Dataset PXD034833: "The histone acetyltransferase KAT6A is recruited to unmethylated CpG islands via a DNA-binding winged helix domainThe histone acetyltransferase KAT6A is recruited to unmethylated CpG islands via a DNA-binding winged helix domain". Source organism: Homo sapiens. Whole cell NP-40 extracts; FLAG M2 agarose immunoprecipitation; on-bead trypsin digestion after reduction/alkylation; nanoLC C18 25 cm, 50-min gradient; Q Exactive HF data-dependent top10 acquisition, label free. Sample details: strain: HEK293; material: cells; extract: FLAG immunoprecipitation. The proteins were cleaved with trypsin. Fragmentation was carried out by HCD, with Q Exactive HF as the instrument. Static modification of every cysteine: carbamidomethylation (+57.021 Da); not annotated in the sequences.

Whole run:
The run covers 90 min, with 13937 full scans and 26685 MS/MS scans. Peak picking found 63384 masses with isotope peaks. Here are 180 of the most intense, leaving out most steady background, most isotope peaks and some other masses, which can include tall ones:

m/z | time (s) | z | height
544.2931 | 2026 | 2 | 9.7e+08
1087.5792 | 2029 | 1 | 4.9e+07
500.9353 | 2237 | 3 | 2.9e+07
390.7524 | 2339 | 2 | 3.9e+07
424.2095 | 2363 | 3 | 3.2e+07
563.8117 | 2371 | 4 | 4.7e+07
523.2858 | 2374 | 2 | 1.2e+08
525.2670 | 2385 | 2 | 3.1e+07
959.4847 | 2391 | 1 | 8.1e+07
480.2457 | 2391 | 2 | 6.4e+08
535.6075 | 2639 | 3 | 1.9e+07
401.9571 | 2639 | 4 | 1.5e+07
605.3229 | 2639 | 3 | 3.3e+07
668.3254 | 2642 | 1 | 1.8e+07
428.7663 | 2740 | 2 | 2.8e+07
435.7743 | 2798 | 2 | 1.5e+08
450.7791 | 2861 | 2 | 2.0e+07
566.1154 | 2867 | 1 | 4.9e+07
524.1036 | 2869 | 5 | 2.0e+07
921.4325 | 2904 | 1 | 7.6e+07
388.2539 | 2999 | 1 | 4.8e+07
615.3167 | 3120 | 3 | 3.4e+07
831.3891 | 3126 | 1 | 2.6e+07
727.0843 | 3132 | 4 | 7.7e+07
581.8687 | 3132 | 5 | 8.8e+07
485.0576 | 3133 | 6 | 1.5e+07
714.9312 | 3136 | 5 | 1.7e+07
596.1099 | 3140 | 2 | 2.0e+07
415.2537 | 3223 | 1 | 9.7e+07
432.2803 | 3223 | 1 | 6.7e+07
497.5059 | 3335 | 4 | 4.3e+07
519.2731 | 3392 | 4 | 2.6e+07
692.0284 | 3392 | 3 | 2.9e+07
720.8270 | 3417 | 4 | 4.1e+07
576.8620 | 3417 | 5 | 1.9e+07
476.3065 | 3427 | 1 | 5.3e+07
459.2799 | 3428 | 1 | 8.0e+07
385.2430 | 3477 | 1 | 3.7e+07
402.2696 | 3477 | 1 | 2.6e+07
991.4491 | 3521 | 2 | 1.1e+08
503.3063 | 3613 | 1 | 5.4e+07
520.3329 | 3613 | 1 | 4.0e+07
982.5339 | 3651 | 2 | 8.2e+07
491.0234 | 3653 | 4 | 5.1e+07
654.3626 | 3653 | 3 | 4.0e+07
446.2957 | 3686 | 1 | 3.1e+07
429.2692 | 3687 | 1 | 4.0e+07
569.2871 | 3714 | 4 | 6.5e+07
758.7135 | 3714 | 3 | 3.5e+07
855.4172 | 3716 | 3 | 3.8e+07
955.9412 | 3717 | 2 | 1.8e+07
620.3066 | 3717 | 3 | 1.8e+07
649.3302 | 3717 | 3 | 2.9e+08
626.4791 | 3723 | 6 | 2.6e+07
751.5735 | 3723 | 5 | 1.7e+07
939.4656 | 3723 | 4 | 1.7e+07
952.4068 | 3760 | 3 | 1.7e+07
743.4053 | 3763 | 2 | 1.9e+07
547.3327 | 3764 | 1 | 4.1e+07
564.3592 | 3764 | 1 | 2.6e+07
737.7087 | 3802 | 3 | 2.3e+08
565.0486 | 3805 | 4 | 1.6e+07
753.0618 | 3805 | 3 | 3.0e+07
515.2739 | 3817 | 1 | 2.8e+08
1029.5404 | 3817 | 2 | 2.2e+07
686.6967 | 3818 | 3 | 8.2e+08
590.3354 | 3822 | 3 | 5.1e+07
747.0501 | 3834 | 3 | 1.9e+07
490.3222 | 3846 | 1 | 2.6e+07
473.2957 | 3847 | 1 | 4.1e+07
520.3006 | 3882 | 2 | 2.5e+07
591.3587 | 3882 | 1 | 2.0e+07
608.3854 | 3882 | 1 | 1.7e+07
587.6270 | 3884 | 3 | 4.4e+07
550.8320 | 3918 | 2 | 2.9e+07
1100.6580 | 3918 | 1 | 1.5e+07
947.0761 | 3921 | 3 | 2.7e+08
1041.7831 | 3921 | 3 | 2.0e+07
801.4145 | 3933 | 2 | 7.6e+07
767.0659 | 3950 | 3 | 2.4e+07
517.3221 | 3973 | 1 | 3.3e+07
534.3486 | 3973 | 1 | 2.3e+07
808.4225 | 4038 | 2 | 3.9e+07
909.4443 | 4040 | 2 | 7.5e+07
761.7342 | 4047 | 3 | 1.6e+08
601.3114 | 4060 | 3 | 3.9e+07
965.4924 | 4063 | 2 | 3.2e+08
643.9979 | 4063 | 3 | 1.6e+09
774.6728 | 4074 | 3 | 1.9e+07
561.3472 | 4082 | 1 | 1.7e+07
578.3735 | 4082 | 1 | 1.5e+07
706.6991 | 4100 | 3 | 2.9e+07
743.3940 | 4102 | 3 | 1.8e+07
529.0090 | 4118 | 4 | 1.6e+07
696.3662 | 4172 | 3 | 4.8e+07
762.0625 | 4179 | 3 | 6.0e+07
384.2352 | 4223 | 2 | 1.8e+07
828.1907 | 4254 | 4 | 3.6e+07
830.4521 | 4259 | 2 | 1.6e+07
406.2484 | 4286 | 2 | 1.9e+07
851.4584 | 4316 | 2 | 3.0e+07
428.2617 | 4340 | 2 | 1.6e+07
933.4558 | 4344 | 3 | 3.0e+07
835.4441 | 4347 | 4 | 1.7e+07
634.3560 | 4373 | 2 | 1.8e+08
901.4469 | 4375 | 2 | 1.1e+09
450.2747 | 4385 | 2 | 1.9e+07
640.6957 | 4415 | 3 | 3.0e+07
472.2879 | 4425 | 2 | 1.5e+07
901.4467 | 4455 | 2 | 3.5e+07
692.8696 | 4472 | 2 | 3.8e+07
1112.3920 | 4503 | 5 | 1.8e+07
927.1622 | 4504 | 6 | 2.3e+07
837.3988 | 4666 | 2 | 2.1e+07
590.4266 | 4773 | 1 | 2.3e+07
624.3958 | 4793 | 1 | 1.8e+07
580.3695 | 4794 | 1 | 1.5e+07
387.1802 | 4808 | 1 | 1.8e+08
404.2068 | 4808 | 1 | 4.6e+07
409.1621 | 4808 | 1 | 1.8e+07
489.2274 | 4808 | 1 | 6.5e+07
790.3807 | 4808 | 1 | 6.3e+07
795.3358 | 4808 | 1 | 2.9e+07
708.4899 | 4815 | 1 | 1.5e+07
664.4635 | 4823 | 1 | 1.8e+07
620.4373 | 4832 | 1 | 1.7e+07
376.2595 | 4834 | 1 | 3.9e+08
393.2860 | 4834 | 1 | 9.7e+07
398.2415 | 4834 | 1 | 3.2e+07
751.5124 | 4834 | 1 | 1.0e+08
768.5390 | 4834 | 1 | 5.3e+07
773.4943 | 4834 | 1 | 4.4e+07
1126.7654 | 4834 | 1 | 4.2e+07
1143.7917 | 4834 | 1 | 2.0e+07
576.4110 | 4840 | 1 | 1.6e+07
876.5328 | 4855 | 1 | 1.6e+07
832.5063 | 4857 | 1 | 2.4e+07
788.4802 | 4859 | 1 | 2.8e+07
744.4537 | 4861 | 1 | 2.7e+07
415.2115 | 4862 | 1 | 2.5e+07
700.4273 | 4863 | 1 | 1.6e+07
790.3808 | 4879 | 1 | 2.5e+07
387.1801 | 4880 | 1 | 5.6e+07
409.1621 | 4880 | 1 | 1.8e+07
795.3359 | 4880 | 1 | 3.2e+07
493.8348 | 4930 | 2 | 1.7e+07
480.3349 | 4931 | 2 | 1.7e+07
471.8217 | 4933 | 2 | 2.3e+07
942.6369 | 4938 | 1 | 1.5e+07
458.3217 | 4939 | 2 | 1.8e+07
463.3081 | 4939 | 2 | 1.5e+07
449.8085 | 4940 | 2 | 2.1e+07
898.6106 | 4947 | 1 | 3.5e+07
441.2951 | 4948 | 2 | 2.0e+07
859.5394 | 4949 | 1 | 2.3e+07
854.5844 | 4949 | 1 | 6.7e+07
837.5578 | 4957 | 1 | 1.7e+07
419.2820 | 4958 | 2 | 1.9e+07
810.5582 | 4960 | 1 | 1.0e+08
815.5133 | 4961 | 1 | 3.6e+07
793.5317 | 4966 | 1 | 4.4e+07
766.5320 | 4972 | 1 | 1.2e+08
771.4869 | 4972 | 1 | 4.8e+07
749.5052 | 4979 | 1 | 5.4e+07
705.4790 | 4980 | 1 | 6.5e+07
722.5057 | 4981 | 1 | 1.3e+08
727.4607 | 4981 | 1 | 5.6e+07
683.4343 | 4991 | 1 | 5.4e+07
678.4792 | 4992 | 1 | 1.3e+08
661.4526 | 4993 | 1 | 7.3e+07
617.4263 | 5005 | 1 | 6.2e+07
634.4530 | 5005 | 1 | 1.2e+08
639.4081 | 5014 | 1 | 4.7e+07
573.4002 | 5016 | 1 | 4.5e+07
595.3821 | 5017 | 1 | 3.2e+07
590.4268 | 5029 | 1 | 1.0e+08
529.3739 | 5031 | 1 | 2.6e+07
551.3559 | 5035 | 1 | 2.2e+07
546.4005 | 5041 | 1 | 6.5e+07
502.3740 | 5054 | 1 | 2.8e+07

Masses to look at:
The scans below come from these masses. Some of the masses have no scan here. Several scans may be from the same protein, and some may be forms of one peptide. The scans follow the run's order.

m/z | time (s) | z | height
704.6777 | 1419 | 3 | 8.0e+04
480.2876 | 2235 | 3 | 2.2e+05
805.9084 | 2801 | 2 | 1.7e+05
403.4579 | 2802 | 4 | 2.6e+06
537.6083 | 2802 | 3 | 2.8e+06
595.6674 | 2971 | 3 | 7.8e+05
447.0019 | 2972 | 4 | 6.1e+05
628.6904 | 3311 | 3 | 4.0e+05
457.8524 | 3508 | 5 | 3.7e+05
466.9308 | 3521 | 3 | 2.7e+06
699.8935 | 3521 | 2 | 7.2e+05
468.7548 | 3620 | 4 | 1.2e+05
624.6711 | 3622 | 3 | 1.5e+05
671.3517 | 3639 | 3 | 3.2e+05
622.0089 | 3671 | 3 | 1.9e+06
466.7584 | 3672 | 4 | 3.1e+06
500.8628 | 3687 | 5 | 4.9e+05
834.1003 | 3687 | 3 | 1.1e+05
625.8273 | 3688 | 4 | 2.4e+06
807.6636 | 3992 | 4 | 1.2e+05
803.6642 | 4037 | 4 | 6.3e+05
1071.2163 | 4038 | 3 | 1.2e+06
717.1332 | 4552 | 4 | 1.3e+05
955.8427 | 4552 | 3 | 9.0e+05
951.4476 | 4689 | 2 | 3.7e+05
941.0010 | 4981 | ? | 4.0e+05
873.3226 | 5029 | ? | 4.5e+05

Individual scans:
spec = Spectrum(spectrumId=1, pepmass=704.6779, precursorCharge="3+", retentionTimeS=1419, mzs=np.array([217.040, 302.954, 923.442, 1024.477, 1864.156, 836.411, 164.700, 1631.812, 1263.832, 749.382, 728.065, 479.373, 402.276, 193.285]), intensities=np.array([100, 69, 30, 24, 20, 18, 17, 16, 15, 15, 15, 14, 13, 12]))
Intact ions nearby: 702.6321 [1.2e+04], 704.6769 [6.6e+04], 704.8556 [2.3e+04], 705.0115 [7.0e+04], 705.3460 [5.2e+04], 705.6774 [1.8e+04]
Rank 1: (ac)-ASRKEGTGSTATSSSSTAGAAGK
Confidence: 45%
Close rivals: ASRK(ac)EGTGSTATSSSSTAGAAGK, probability 10%
Same sequence; the site is what is uncertain.
Source protein: Eukaryotic translation initiation factor 3 subunit H (EIF3H, O15372), if the peptide is right
Peak identities, taking the likeliest candidate:
ion	m/z
y9+	749.382
y10+	836.411
y11+	923.442
y12+	1024.477

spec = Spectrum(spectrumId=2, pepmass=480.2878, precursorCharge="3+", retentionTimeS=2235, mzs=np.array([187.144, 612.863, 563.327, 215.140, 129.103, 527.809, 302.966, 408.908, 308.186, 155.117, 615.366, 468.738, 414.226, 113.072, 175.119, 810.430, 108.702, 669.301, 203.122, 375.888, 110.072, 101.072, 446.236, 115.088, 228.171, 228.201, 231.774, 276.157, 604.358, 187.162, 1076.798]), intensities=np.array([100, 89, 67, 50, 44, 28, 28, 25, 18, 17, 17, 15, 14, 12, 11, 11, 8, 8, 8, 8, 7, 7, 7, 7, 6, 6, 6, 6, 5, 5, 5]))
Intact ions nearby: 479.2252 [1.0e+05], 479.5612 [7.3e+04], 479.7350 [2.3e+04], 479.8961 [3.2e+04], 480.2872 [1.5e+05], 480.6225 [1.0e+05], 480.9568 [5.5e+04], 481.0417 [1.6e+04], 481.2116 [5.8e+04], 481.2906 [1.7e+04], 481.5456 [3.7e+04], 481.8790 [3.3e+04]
Rank 1: TLVAVKPDGVQRR
Confidence: 99%
Source protein: Nucleoside diphosphate kinase, mitochondrial (NME4, O00746)
Peak identities:
ion	m/z
y1+	175.119
y5+	615.366
y5++	308.186
y7++	414.226
y9++	527.809
y10++	563.327
y10+++	375.888
y11++	612.863
y11+++	408.908
b2+	215.140
y7-NH3+	810.430
y11-NH3++	604.358
a2+	187.144
internal VK	228.171
Q immonium	101.072

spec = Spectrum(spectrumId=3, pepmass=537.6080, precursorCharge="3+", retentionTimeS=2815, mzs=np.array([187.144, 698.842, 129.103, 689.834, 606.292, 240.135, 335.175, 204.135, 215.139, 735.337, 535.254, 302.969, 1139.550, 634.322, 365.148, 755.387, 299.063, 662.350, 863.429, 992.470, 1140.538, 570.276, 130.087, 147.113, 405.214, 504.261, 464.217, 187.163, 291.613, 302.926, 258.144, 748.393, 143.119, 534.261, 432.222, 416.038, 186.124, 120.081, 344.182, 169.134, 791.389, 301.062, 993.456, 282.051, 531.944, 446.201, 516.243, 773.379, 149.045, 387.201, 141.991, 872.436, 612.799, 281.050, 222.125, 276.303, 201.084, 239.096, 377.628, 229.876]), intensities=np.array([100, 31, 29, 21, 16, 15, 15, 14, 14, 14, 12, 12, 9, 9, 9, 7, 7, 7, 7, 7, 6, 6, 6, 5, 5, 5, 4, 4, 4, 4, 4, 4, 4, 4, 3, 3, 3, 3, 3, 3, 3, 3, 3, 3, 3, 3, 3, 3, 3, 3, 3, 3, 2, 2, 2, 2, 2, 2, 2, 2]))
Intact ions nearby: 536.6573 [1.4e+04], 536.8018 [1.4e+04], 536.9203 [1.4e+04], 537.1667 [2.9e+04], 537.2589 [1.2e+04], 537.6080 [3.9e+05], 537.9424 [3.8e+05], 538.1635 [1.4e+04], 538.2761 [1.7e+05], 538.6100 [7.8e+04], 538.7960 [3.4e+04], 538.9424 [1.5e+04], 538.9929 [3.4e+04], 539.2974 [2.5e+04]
Rank 1: TIEKFEKEAAEMGK
Confidence: 99%
Source protein: Elongation factor 1-alpha 1 (EEF1A1, P68104) (or a close relative)
Peak identities:
ion	m/z
y1+	147.113
y2+	204.135
y3+	335.175
y4+	464.217
y5+	535.254
y6+	606.292
y7+	735.337
y8+	863.429
y8++	432.222
y9+	992.470
y10+	1139.550
y10++	570.276
y11++	634.322
y12++	698.842
y13++	755.387
b2+	215.139
b3+	344.182
b6+	748.393
y1-H2O+	129.103
y1-NH3+	130.087
y2-H2O+	186.124
y4-H2O+	446.201
y12-H2O++	689.834
a2+	187.144
internal EK-H2O	240.135
internal EK	258.144
internal EKF-H2O	387.201
internal EKF	405.214
F immonium	120.081

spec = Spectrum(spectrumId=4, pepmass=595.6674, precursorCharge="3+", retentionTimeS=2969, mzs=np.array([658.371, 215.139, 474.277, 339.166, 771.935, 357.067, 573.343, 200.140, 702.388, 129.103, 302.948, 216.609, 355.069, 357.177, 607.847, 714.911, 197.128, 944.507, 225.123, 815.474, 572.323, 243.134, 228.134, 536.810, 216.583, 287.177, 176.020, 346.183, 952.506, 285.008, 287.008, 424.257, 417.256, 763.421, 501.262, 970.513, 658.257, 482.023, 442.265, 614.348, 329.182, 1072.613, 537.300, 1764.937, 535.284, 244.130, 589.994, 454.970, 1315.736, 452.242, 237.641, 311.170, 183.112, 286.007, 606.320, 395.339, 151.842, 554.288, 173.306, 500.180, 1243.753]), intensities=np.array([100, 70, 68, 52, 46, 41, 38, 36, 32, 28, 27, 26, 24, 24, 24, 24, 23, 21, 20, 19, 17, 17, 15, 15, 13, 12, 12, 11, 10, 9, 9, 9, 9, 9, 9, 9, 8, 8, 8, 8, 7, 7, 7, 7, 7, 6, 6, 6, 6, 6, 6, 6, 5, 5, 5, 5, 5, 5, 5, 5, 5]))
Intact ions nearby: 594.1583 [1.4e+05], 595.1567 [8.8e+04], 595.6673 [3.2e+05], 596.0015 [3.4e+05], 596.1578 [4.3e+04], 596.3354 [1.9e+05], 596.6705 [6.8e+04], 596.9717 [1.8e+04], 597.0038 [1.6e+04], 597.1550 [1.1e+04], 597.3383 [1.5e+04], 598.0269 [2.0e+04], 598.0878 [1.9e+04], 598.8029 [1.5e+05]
Rank 1: ELNITAAKEIEVGGGRK
Confidence: 99%
Source protein: Small ribosomal subunit protein eS7 (RPS7, P62081)
Peak identities:
ion	m/z
y4+	417.256
y5+	474.277
y5++	237.641
y6+	573.343
y6++	287.177
y7+	702.388
y8+	815.474
y9+	944.507
y10+	1072.613
y10++	536.810
y11++	572.323
y12++	607.847
y13+	1315.736
y13++	658.371
y14++	714.911
y15++	771.935
b2+	243.134
b3+	357.177
b9+	970.513
y1-H2O+	129.103
y15-NH3++	763.421
b2-H2O+	225.123
b3-H2O+	339.166
b5-NH3+	554.288
b9-H2O+	952.506
a2+	215.139
a3+	329.182
precursor-NH3+++	589.994
internal AK	200.140
internal LN	228.134
internal TAA	244.130
internal LNIT	442.265

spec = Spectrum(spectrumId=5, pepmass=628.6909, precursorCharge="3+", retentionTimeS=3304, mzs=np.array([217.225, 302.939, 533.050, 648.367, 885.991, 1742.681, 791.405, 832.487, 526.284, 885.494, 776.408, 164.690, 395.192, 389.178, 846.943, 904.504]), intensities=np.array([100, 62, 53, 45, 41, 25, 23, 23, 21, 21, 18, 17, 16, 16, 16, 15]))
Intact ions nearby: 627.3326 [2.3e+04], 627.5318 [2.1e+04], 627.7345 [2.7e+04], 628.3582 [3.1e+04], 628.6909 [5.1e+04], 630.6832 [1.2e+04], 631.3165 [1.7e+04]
Rank 1: ISQRYQKFALPQYLK selected as M+1
Confidence: 90%
Source protein: Alpha-S2-casein (CSN1S2, P02663, Bos taurus), a common contaminant
Peak identities:
ion	m/z
y5+	648.367
y7+	832.487
y14++	885.494
b6+	776.408
b7+	904.504
b8++	526.284
internal PQY	389.178
y14++ 13C	885.991

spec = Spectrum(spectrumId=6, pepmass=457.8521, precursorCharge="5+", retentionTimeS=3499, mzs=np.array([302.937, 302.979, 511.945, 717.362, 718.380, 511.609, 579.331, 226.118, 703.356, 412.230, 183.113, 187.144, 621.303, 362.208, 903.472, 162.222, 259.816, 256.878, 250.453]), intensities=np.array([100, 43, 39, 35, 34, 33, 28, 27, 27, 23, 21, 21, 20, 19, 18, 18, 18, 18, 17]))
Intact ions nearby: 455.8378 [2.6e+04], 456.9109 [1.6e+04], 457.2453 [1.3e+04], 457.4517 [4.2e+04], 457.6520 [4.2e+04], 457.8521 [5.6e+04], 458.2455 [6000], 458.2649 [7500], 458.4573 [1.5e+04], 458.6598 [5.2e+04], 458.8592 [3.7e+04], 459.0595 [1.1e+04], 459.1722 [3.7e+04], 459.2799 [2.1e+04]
Rank 1: YQKFALPQYLKTVYQHQK selected as M+2
Confidence: 85%
Source protein: Alpha-S2-casein (CSN1S2, P02663, Bos taurus), a common contaminant
Peak identities:
ion	m/z
y3+	412.230
y5+	703.356
y7+	903.472
y11++	718.380
y12+++	511.609
b5-NH3+	621.303
y12+++ 13C	511.945

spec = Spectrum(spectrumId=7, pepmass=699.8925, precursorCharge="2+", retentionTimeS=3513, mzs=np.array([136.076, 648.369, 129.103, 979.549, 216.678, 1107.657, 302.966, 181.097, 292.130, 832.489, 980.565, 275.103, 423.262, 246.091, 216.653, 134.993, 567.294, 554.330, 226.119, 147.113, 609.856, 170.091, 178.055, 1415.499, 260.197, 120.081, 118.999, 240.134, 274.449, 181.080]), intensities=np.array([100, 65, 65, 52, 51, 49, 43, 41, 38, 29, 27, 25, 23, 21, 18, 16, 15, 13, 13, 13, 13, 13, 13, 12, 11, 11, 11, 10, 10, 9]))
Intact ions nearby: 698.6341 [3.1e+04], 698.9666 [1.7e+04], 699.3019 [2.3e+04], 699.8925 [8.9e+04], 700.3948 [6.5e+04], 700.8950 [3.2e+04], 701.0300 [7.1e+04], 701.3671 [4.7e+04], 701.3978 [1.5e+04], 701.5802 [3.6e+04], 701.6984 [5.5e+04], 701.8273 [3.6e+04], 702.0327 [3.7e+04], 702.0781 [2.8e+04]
Rank 1: YQKFALPQYLK
Confidence: 99%
Source protein: Alpha-S2-casein (CSN1S2, P02663, Bos taurus), a common contaminant
Peak identities:
ion	m/z
y1+	147.113
y2+	260.197
y3+	423.262
y5+	648.369
y7+	832.489
y8+	979.549
y9+	1107.657
y9++	554.330
b2+	292.130
b4+	567.294
y1-H2O+	129.103
y10-NH3++	609.856
b2-NH3+	275.103
internal PQ	226.119
F immonium	120.081
Y immonium	136.076

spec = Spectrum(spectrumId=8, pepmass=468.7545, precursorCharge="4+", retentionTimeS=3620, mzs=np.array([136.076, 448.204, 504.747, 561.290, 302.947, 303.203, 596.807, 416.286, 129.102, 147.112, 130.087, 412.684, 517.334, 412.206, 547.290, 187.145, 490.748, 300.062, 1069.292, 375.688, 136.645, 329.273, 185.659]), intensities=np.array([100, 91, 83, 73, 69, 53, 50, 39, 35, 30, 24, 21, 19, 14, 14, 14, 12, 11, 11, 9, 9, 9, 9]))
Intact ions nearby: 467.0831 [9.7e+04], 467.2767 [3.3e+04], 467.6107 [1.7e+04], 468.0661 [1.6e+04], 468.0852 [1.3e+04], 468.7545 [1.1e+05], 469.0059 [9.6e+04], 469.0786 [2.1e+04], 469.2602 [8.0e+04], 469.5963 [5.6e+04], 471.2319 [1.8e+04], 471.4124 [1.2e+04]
Rank 1: N(deam)GQTREHALLAYTLGVK
Confidence: 90%
Source protein: Elongation factor 1-alpha 1 (EEF1A1, P68104) (or a close relative)
Peak identities:
ion	m/z
y1+	147.112
y3+	303.203
y4+	416.286
y5+	517.334
b7++	412.684
b8++	448.204
b9++	504.747
b10++	561.290
b11++	596.807
y1-H2O+	129.102
y1-NH3+	130.087
Y immonium	136.076

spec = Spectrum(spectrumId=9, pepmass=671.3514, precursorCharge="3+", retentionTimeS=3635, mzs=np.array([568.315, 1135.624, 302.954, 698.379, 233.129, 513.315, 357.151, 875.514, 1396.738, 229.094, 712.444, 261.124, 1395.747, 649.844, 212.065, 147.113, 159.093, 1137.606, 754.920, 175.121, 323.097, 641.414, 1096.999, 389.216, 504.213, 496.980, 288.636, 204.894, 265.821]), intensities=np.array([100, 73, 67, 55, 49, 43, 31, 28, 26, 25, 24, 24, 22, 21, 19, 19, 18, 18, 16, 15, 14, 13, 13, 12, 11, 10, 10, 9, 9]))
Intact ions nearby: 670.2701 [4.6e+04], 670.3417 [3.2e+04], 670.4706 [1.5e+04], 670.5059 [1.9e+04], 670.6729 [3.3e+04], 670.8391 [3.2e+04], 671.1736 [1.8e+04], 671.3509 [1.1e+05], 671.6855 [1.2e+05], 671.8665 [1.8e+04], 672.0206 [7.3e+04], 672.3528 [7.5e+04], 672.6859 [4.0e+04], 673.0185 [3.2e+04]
Rank 1: NNQFLPYPYYAKPAAVR
Confidence: 99%
Source protein: Kappa-casein (CSN3, P02668, Bos taurus), a common contaminant
Peak identities:
ion	m/z
y1+	175.121
y5+	513.315
y6+	641.414
y7+	712.444
y8+	875.514
y10+	1135.624
y10++	568.315
y11++	649.844
y12+	1395.747
y12++	698.379
y13++	754.920
b2+	229.094
b3+	357.151
b4+	504.213
b2-NH3+	212.065
internal PY-CO	233.129
internal PY	261.124
internal QFL	389.216
y12+ 13C	1396.738

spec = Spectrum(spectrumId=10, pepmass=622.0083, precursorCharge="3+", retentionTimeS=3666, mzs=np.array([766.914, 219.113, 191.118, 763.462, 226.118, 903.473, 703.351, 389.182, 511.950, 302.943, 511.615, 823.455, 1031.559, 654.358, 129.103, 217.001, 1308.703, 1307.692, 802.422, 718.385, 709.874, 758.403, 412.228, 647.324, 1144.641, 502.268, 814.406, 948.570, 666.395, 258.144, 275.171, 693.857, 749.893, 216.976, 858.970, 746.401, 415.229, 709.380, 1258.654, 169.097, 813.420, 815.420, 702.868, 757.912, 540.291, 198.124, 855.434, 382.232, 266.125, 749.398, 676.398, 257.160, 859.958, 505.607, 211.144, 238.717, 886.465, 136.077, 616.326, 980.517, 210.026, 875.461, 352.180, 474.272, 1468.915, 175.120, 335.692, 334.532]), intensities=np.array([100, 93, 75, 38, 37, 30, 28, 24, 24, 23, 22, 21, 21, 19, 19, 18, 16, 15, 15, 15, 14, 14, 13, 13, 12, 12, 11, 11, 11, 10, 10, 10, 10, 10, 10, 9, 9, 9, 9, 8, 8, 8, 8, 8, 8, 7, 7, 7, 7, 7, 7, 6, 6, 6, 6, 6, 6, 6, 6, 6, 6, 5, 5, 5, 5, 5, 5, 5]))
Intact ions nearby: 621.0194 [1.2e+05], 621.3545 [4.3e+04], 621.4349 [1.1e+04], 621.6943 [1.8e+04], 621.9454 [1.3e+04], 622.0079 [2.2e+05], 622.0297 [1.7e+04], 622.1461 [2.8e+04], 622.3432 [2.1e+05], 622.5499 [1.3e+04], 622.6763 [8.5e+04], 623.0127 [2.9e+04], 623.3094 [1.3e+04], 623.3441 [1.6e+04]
Rank 1: FALPQYLKTVYQHQK
Confidence: 99%
Source protein: Alpha-S2-casein (CSN1S2, P02663, Bos taurus), a common contaminant
Peak identities:
ion	m/z
y2+	275.171
y3+	412.228
y4+	540.291
y5+	703.351
y5++	352.180
y6+	802.422
y7+	903.473
y8+	1031.559
y9+	1144.641
y10+	1307.692
y10++	654.358
y11++	718.385
y12++	766.914
y12+++	511.615
y13++	823.455
y14++	858.970
b2+	219.113
y1-H2O+	129.103
y2-H2O+	257.160
y2-NH3+	258.144
y11-H2O++	709.380
y11-NH3++	709.874
y12-H2O++	757.912
y12-NH3++	758.403
a2+	191.118
precursor-NH3+++	616.326
internal PQ-CO	198.124
internal LP	211.144
internal PQ	226.118
internal QH	266.125
internal PQY	389.182
internal LPQY	502.268
Y immonium	136.077
y12+++ 13C	511.950
y10+ 13C	1308.703

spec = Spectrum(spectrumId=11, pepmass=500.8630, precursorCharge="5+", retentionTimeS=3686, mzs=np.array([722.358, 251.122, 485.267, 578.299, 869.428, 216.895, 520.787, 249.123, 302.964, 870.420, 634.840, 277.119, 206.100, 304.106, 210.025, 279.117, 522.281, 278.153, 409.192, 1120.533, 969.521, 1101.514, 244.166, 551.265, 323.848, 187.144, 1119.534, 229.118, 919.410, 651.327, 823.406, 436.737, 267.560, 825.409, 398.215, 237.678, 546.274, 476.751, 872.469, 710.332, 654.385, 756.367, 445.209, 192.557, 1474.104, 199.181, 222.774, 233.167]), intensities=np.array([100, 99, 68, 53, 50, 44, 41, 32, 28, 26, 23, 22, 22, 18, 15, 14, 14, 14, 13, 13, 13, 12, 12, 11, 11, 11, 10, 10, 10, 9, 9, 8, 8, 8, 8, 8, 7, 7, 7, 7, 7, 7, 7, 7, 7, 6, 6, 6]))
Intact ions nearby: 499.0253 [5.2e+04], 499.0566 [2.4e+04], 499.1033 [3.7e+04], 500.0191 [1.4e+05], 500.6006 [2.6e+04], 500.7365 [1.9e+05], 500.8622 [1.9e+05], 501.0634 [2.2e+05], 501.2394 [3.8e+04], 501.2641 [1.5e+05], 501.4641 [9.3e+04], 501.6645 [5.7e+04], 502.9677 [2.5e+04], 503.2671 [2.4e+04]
Rank 1: FETSKYYVTIIDAPGHRDFIK
Confidence: 90%
Source protein: Elongation factor 1-alpha 1 (EEF1A1, P68104) (or a close relative)
Peak identities:
ion	m/z
y7+	872.469
y7++	436.737
y8+	969.521
y8++	485.267
y8+++	323.848
y9++	520.787
y10++	578.299
y11++	634.840
b2+	277.119
b6+	756.367
b7+	919.410
b9+	1119.534
y8-NH3++	476.751
b9-H2O+	1101.514
b9-H2O++	551.265
b12-NH3++	722.358
a2+	249.123
internal ID	229.118
internal HRD	409.192
internal PGHRDF	710.332
b9+ 13C	1120.533

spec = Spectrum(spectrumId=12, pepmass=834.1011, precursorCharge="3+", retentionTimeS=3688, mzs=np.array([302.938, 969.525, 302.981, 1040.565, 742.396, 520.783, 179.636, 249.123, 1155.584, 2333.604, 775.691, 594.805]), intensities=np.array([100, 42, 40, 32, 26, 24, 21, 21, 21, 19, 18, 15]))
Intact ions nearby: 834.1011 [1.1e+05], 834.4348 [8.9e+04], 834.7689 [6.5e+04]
Rank 1: FETSKYYVTIIDAPGHRDFIK
Confidence: 60%
Source protein: Elongation factor 1-alpha 1 (EEF1A1, P68104) (or a close relative), if the peptide is right
Peak identities:
ion	m/z
y8+	969.525
y9+	1040.565
y9++	520.783
y10+	1155.584
a2+	249.123

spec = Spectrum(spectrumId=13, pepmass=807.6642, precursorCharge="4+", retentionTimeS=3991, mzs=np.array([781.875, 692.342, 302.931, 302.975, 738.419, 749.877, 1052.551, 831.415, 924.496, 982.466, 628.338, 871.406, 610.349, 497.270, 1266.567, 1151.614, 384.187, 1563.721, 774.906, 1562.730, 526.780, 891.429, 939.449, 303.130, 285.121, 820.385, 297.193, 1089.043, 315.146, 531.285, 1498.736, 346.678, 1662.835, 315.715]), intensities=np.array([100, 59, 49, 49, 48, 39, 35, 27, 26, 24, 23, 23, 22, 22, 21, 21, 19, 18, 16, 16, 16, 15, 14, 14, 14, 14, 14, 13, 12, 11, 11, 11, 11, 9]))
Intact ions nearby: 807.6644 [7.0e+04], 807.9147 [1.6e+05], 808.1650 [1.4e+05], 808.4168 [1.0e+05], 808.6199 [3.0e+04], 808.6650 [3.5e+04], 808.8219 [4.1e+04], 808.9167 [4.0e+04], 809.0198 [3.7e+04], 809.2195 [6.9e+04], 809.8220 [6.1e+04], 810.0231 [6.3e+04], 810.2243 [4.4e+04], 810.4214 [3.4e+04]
Rank 1: SPAQILQWQVLSNTVPAKSCQAQPTTM(ox)AR
Confidence: 98%
Source protein: Kappa-casein (CSN3, P02668, Bos taurus), a common contaminant
Peak identities:
ion	m/z
y6+	692.342
y6++	346.678
y7+	820.385
y8+	891.429
y11+	1266.567
y14+	1562.730
y14++	781.875
y15++	831.415
y18++	982.466
b4+	384.187
b5+	497.270
b6+	610.349
b7+	738.419
b8+	924.496
b9+	1052.551
b10+	1151.614
y5-CH4SO+	531.285
y6-CH4SO+	628.338
y14-CH4SO+	1498.736
y14-CH4SO++	749.877
internal SNT-H2O	285.121
internal PAK	297.193
internal SNT	303.130
internal QW	315.146
y14+ 13C	1563.721

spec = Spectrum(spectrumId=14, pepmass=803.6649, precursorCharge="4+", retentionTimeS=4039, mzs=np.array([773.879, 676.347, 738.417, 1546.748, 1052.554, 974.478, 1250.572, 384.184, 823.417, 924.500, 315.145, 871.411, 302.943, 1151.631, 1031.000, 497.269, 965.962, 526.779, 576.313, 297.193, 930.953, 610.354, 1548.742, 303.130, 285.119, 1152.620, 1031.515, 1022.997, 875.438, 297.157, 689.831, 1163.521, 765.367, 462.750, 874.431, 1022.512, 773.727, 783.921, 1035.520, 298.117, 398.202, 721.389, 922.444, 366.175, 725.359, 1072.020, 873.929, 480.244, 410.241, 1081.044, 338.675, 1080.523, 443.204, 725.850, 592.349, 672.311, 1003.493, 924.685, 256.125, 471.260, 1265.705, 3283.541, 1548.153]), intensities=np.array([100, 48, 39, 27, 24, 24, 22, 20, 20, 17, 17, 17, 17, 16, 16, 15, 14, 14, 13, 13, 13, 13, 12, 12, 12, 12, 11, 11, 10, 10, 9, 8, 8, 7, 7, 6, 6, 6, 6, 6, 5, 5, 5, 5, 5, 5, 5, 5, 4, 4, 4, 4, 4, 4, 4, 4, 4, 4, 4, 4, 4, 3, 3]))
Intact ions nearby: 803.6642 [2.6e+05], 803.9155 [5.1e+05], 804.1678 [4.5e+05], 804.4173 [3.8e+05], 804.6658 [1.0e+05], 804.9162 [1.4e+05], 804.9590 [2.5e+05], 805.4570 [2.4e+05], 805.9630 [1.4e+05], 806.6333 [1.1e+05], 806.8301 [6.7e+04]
Relative to scan 13, this peptide measures about 16.00 Da lighter. The peaks in common include that scan's b4+, b5+, b6+, b7+, b8+, b9+ and b10+. Shifted by that mass, divided by the ion's charge: scan 13's y6+ to 676.347, y6++ to 338.675, y8+ to 875.438, y11+ to 1250.572, y14+ to 1546.748.
Rank 1: SPAQILQWQVLSNTVPAKSCQAQPTTMAR
Confidence: 95%
Source protein: Kappa-casein (CSN3, P02668, Bos taurus), a common contaminant
Peak identities:
ion	m/z
y6+	676.347
y6++	338.675
y8+	875.438
y9+	1003.493
y10+	1163.521
y11+	1250.572
y12++	689.831
y13++	725.359
y14+	1546.748
y14++	773.879
y15++	823.417
y16++	873.929
y17++	930.953
y18++	974.478
y19++	1031.000
b3+	256.125
b4+	384.184
b5+	497.269
b6+	610.354
b7+	738.417
b8+	924.500
b9+	1052.554
b10+	1151.631
y14-NH3++	765.367
y17-NH3++	922.444
y18-NH3++	965.962
y19-NH3++	1022.512
y20-NH3++	1072.020
b4-H2O+	366.175
b5-NH3+	480.244
b6-H2O+	592.349
b7-NH3+	721.389
b9-NH3+	1035.520
internal SNT-H2O	285.119
internal PAQ	297.157
internal PAK	297.193
internal SNT	303.130
internal QW	315.145
internal AQPT	398.202
internal PAQI	410.241
internal QWQ	443.204
internal PAKSCQ	672.311
y16++ 13C	874.431

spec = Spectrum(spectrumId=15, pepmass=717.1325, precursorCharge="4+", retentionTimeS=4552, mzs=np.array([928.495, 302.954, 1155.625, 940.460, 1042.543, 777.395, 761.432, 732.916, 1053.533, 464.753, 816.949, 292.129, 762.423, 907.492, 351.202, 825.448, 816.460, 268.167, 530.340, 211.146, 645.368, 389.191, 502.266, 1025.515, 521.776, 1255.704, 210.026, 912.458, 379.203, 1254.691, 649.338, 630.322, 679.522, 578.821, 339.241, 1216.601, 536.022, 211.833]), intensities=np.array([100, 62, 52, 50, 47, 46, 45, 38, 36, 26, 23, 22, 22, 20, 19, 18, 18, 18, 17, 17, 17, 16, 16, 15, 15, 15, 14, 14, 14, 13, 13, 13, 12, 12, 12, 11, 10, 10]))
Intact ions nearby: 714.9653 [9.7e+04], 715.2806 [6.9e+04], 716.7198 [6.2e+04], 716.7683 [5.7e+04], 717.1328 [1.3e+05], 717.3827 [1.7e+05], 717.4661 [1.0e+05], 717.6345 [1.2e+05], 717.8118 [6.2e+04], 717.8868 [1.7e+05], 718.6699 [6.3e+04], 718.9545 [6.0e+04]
Rank 1: FPQYLQYLYQGPIVLNPWDQVKR
Confidence: 98%
Source protein: Alpha-S2-casein (CSN1S2, P02663, Bos taurus), a common contaminant
Peak identities:
ion	m/z
y4+	530.340
y5+	645.368
y7+	928.495
y7++	464.753
y8+	1042.543
y8++	521.776
y9+	1155.625
y10+	1254.691
y12++	732.916
y13++	761.432
y14++	825.448
b5+	649.338
b6+	777.395
b7+	940.460
b8+	1053.533
b9+	1216.601
y8-NH3+	1025.515
y14-H2O++	816.460
y14-NH3++	816.949
a7+	912.458
internal PI	211.146
internal GPI	268.167
internal QY	292.129
internal PQYL	502.266
internal PQYLQ	630.322
y10+ 13C	1255.704

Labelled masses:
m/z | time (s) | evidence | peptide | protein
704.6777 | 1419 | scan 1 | (ac)-ASRKEGTGSTATSSSSTAGAAGK (only a guess) | EIF3H, if the peptide is right
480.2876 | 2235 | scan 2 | TLVAVKPDGVQRR | NME4
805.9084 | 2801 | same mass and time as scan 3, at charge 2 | TIEKFEKEAAEMGK | EEF1A1 (or a close relative)
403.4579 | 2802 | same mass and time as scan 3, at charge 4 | TIEKFEKEAAEMGK | EEF1A1 (or a close relative)
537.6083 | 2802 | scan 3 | TIEKFEKEAAEMGK | EEF1A1 (or a close relative)
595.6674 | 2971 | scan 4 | ELNITAAKEIEVGGGRK | RPS7
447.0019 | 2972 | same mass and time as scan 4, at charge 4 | ELNITAAKEIEVGGGRK | RPS7
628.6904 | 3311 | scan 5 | ISQRYQKFALPQYLK selected as M+1 | CSN1S2 of Bos taurus, a contaminant
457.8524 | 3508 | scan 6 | YQKFALPQYLKTVYQHQK selected as M+2 | CSN1S2 of Bos taurus, a contaminant
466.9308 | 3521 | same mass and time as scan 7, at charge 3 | YQKFALPQYLK | CSN1S2 of Bos taurus, a contaminant
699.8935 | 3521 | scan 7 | YQKFALPQYLK | CSN1S2 of Bos taurus, a contaminant
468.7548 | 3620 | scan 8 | N(deam)GQTREHALLAYTLGVK | EEF1A1 (or a close relative)
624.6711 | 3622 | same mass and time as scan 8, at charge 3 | N(deam)GQTREHALLAYTLGVK | EEF1A1 (or a close relative)
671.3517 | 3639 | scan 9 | NNQFLPYPYYAKPAAVR | CSN3 of Bos taurus, a contaminant
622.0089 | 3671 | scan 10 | FALPQYLKTVYQHQK | CSN1S2 of Bos taurus, a contaminant
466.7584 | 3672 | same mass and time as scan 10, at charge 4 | FALPQYLKTVYQHQK | CSN1S2 of Bos taurus, a contaminant
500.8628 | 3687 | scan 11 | FETSKYYVTIIDAPGHRDFIK | EEF1A1 (or a close relative)
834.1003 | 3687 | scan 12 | FETSKYYVTIIDAPGHRDFIK (uncertain) | EEF1A1 (or a close relative), if the peptide is right
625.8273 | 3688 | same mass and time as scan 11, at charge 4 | FETSKYYVTIIDAPGHRDFIK | EEF1A1 (or a close relative)
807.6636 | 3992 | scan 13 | SPAQILQWQVLSNTVPAKSCQAQPTTM(ox)AR | CSN3 of Bos taurus, a contaminant
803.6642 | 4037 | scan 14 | SPAQILQWQVLSNTVPAKSCQAQPTTMAR | CSN3 of Bos taurus, a contaminant
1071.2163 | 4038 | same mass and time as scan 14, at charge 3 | SPAQILQWQVLSNTVPAKSCQAQPTTMAR | CSN3 of Bos taurus, a contaminant
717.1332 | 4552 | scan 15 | FPQYLQYLYQGPIVLNPWDQVKR | CSN1S2 of Bos taurus, a contaminant
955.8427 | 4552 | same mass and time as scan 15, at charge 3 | FPQYLQYLYQGPIVLNPWDQVKR | CSN1S2 of Bos taurus, a contaminant
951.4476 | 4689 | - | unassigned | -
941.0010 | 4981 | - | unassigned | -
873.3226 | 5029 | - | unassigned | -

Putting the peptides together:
- Scans 3, 8 and 11: 3 peptides of Elongation factor 1-alpha 1 (EEF1A1, P68104). These scans cover residues 38-51, 80-100 and 130-146 of its 462 residues. Each could also come from a close relative. Scan 12 may belong here too.
- Scans 5, 6, 7, 10 and 15: 5 peptides of Alpha-S2-casein (CSN1S2, P02663, Bos taurus), a common contaminant. These scans cover residues 107-129 and 182-203 of its 222 residues.
- Scans 9, 13 and 14: 2 peptides of Kappa-casein (CSN3, P02668, Bos taurus), a common contaminant. These scans cover residues 73-118 of its 190 residues.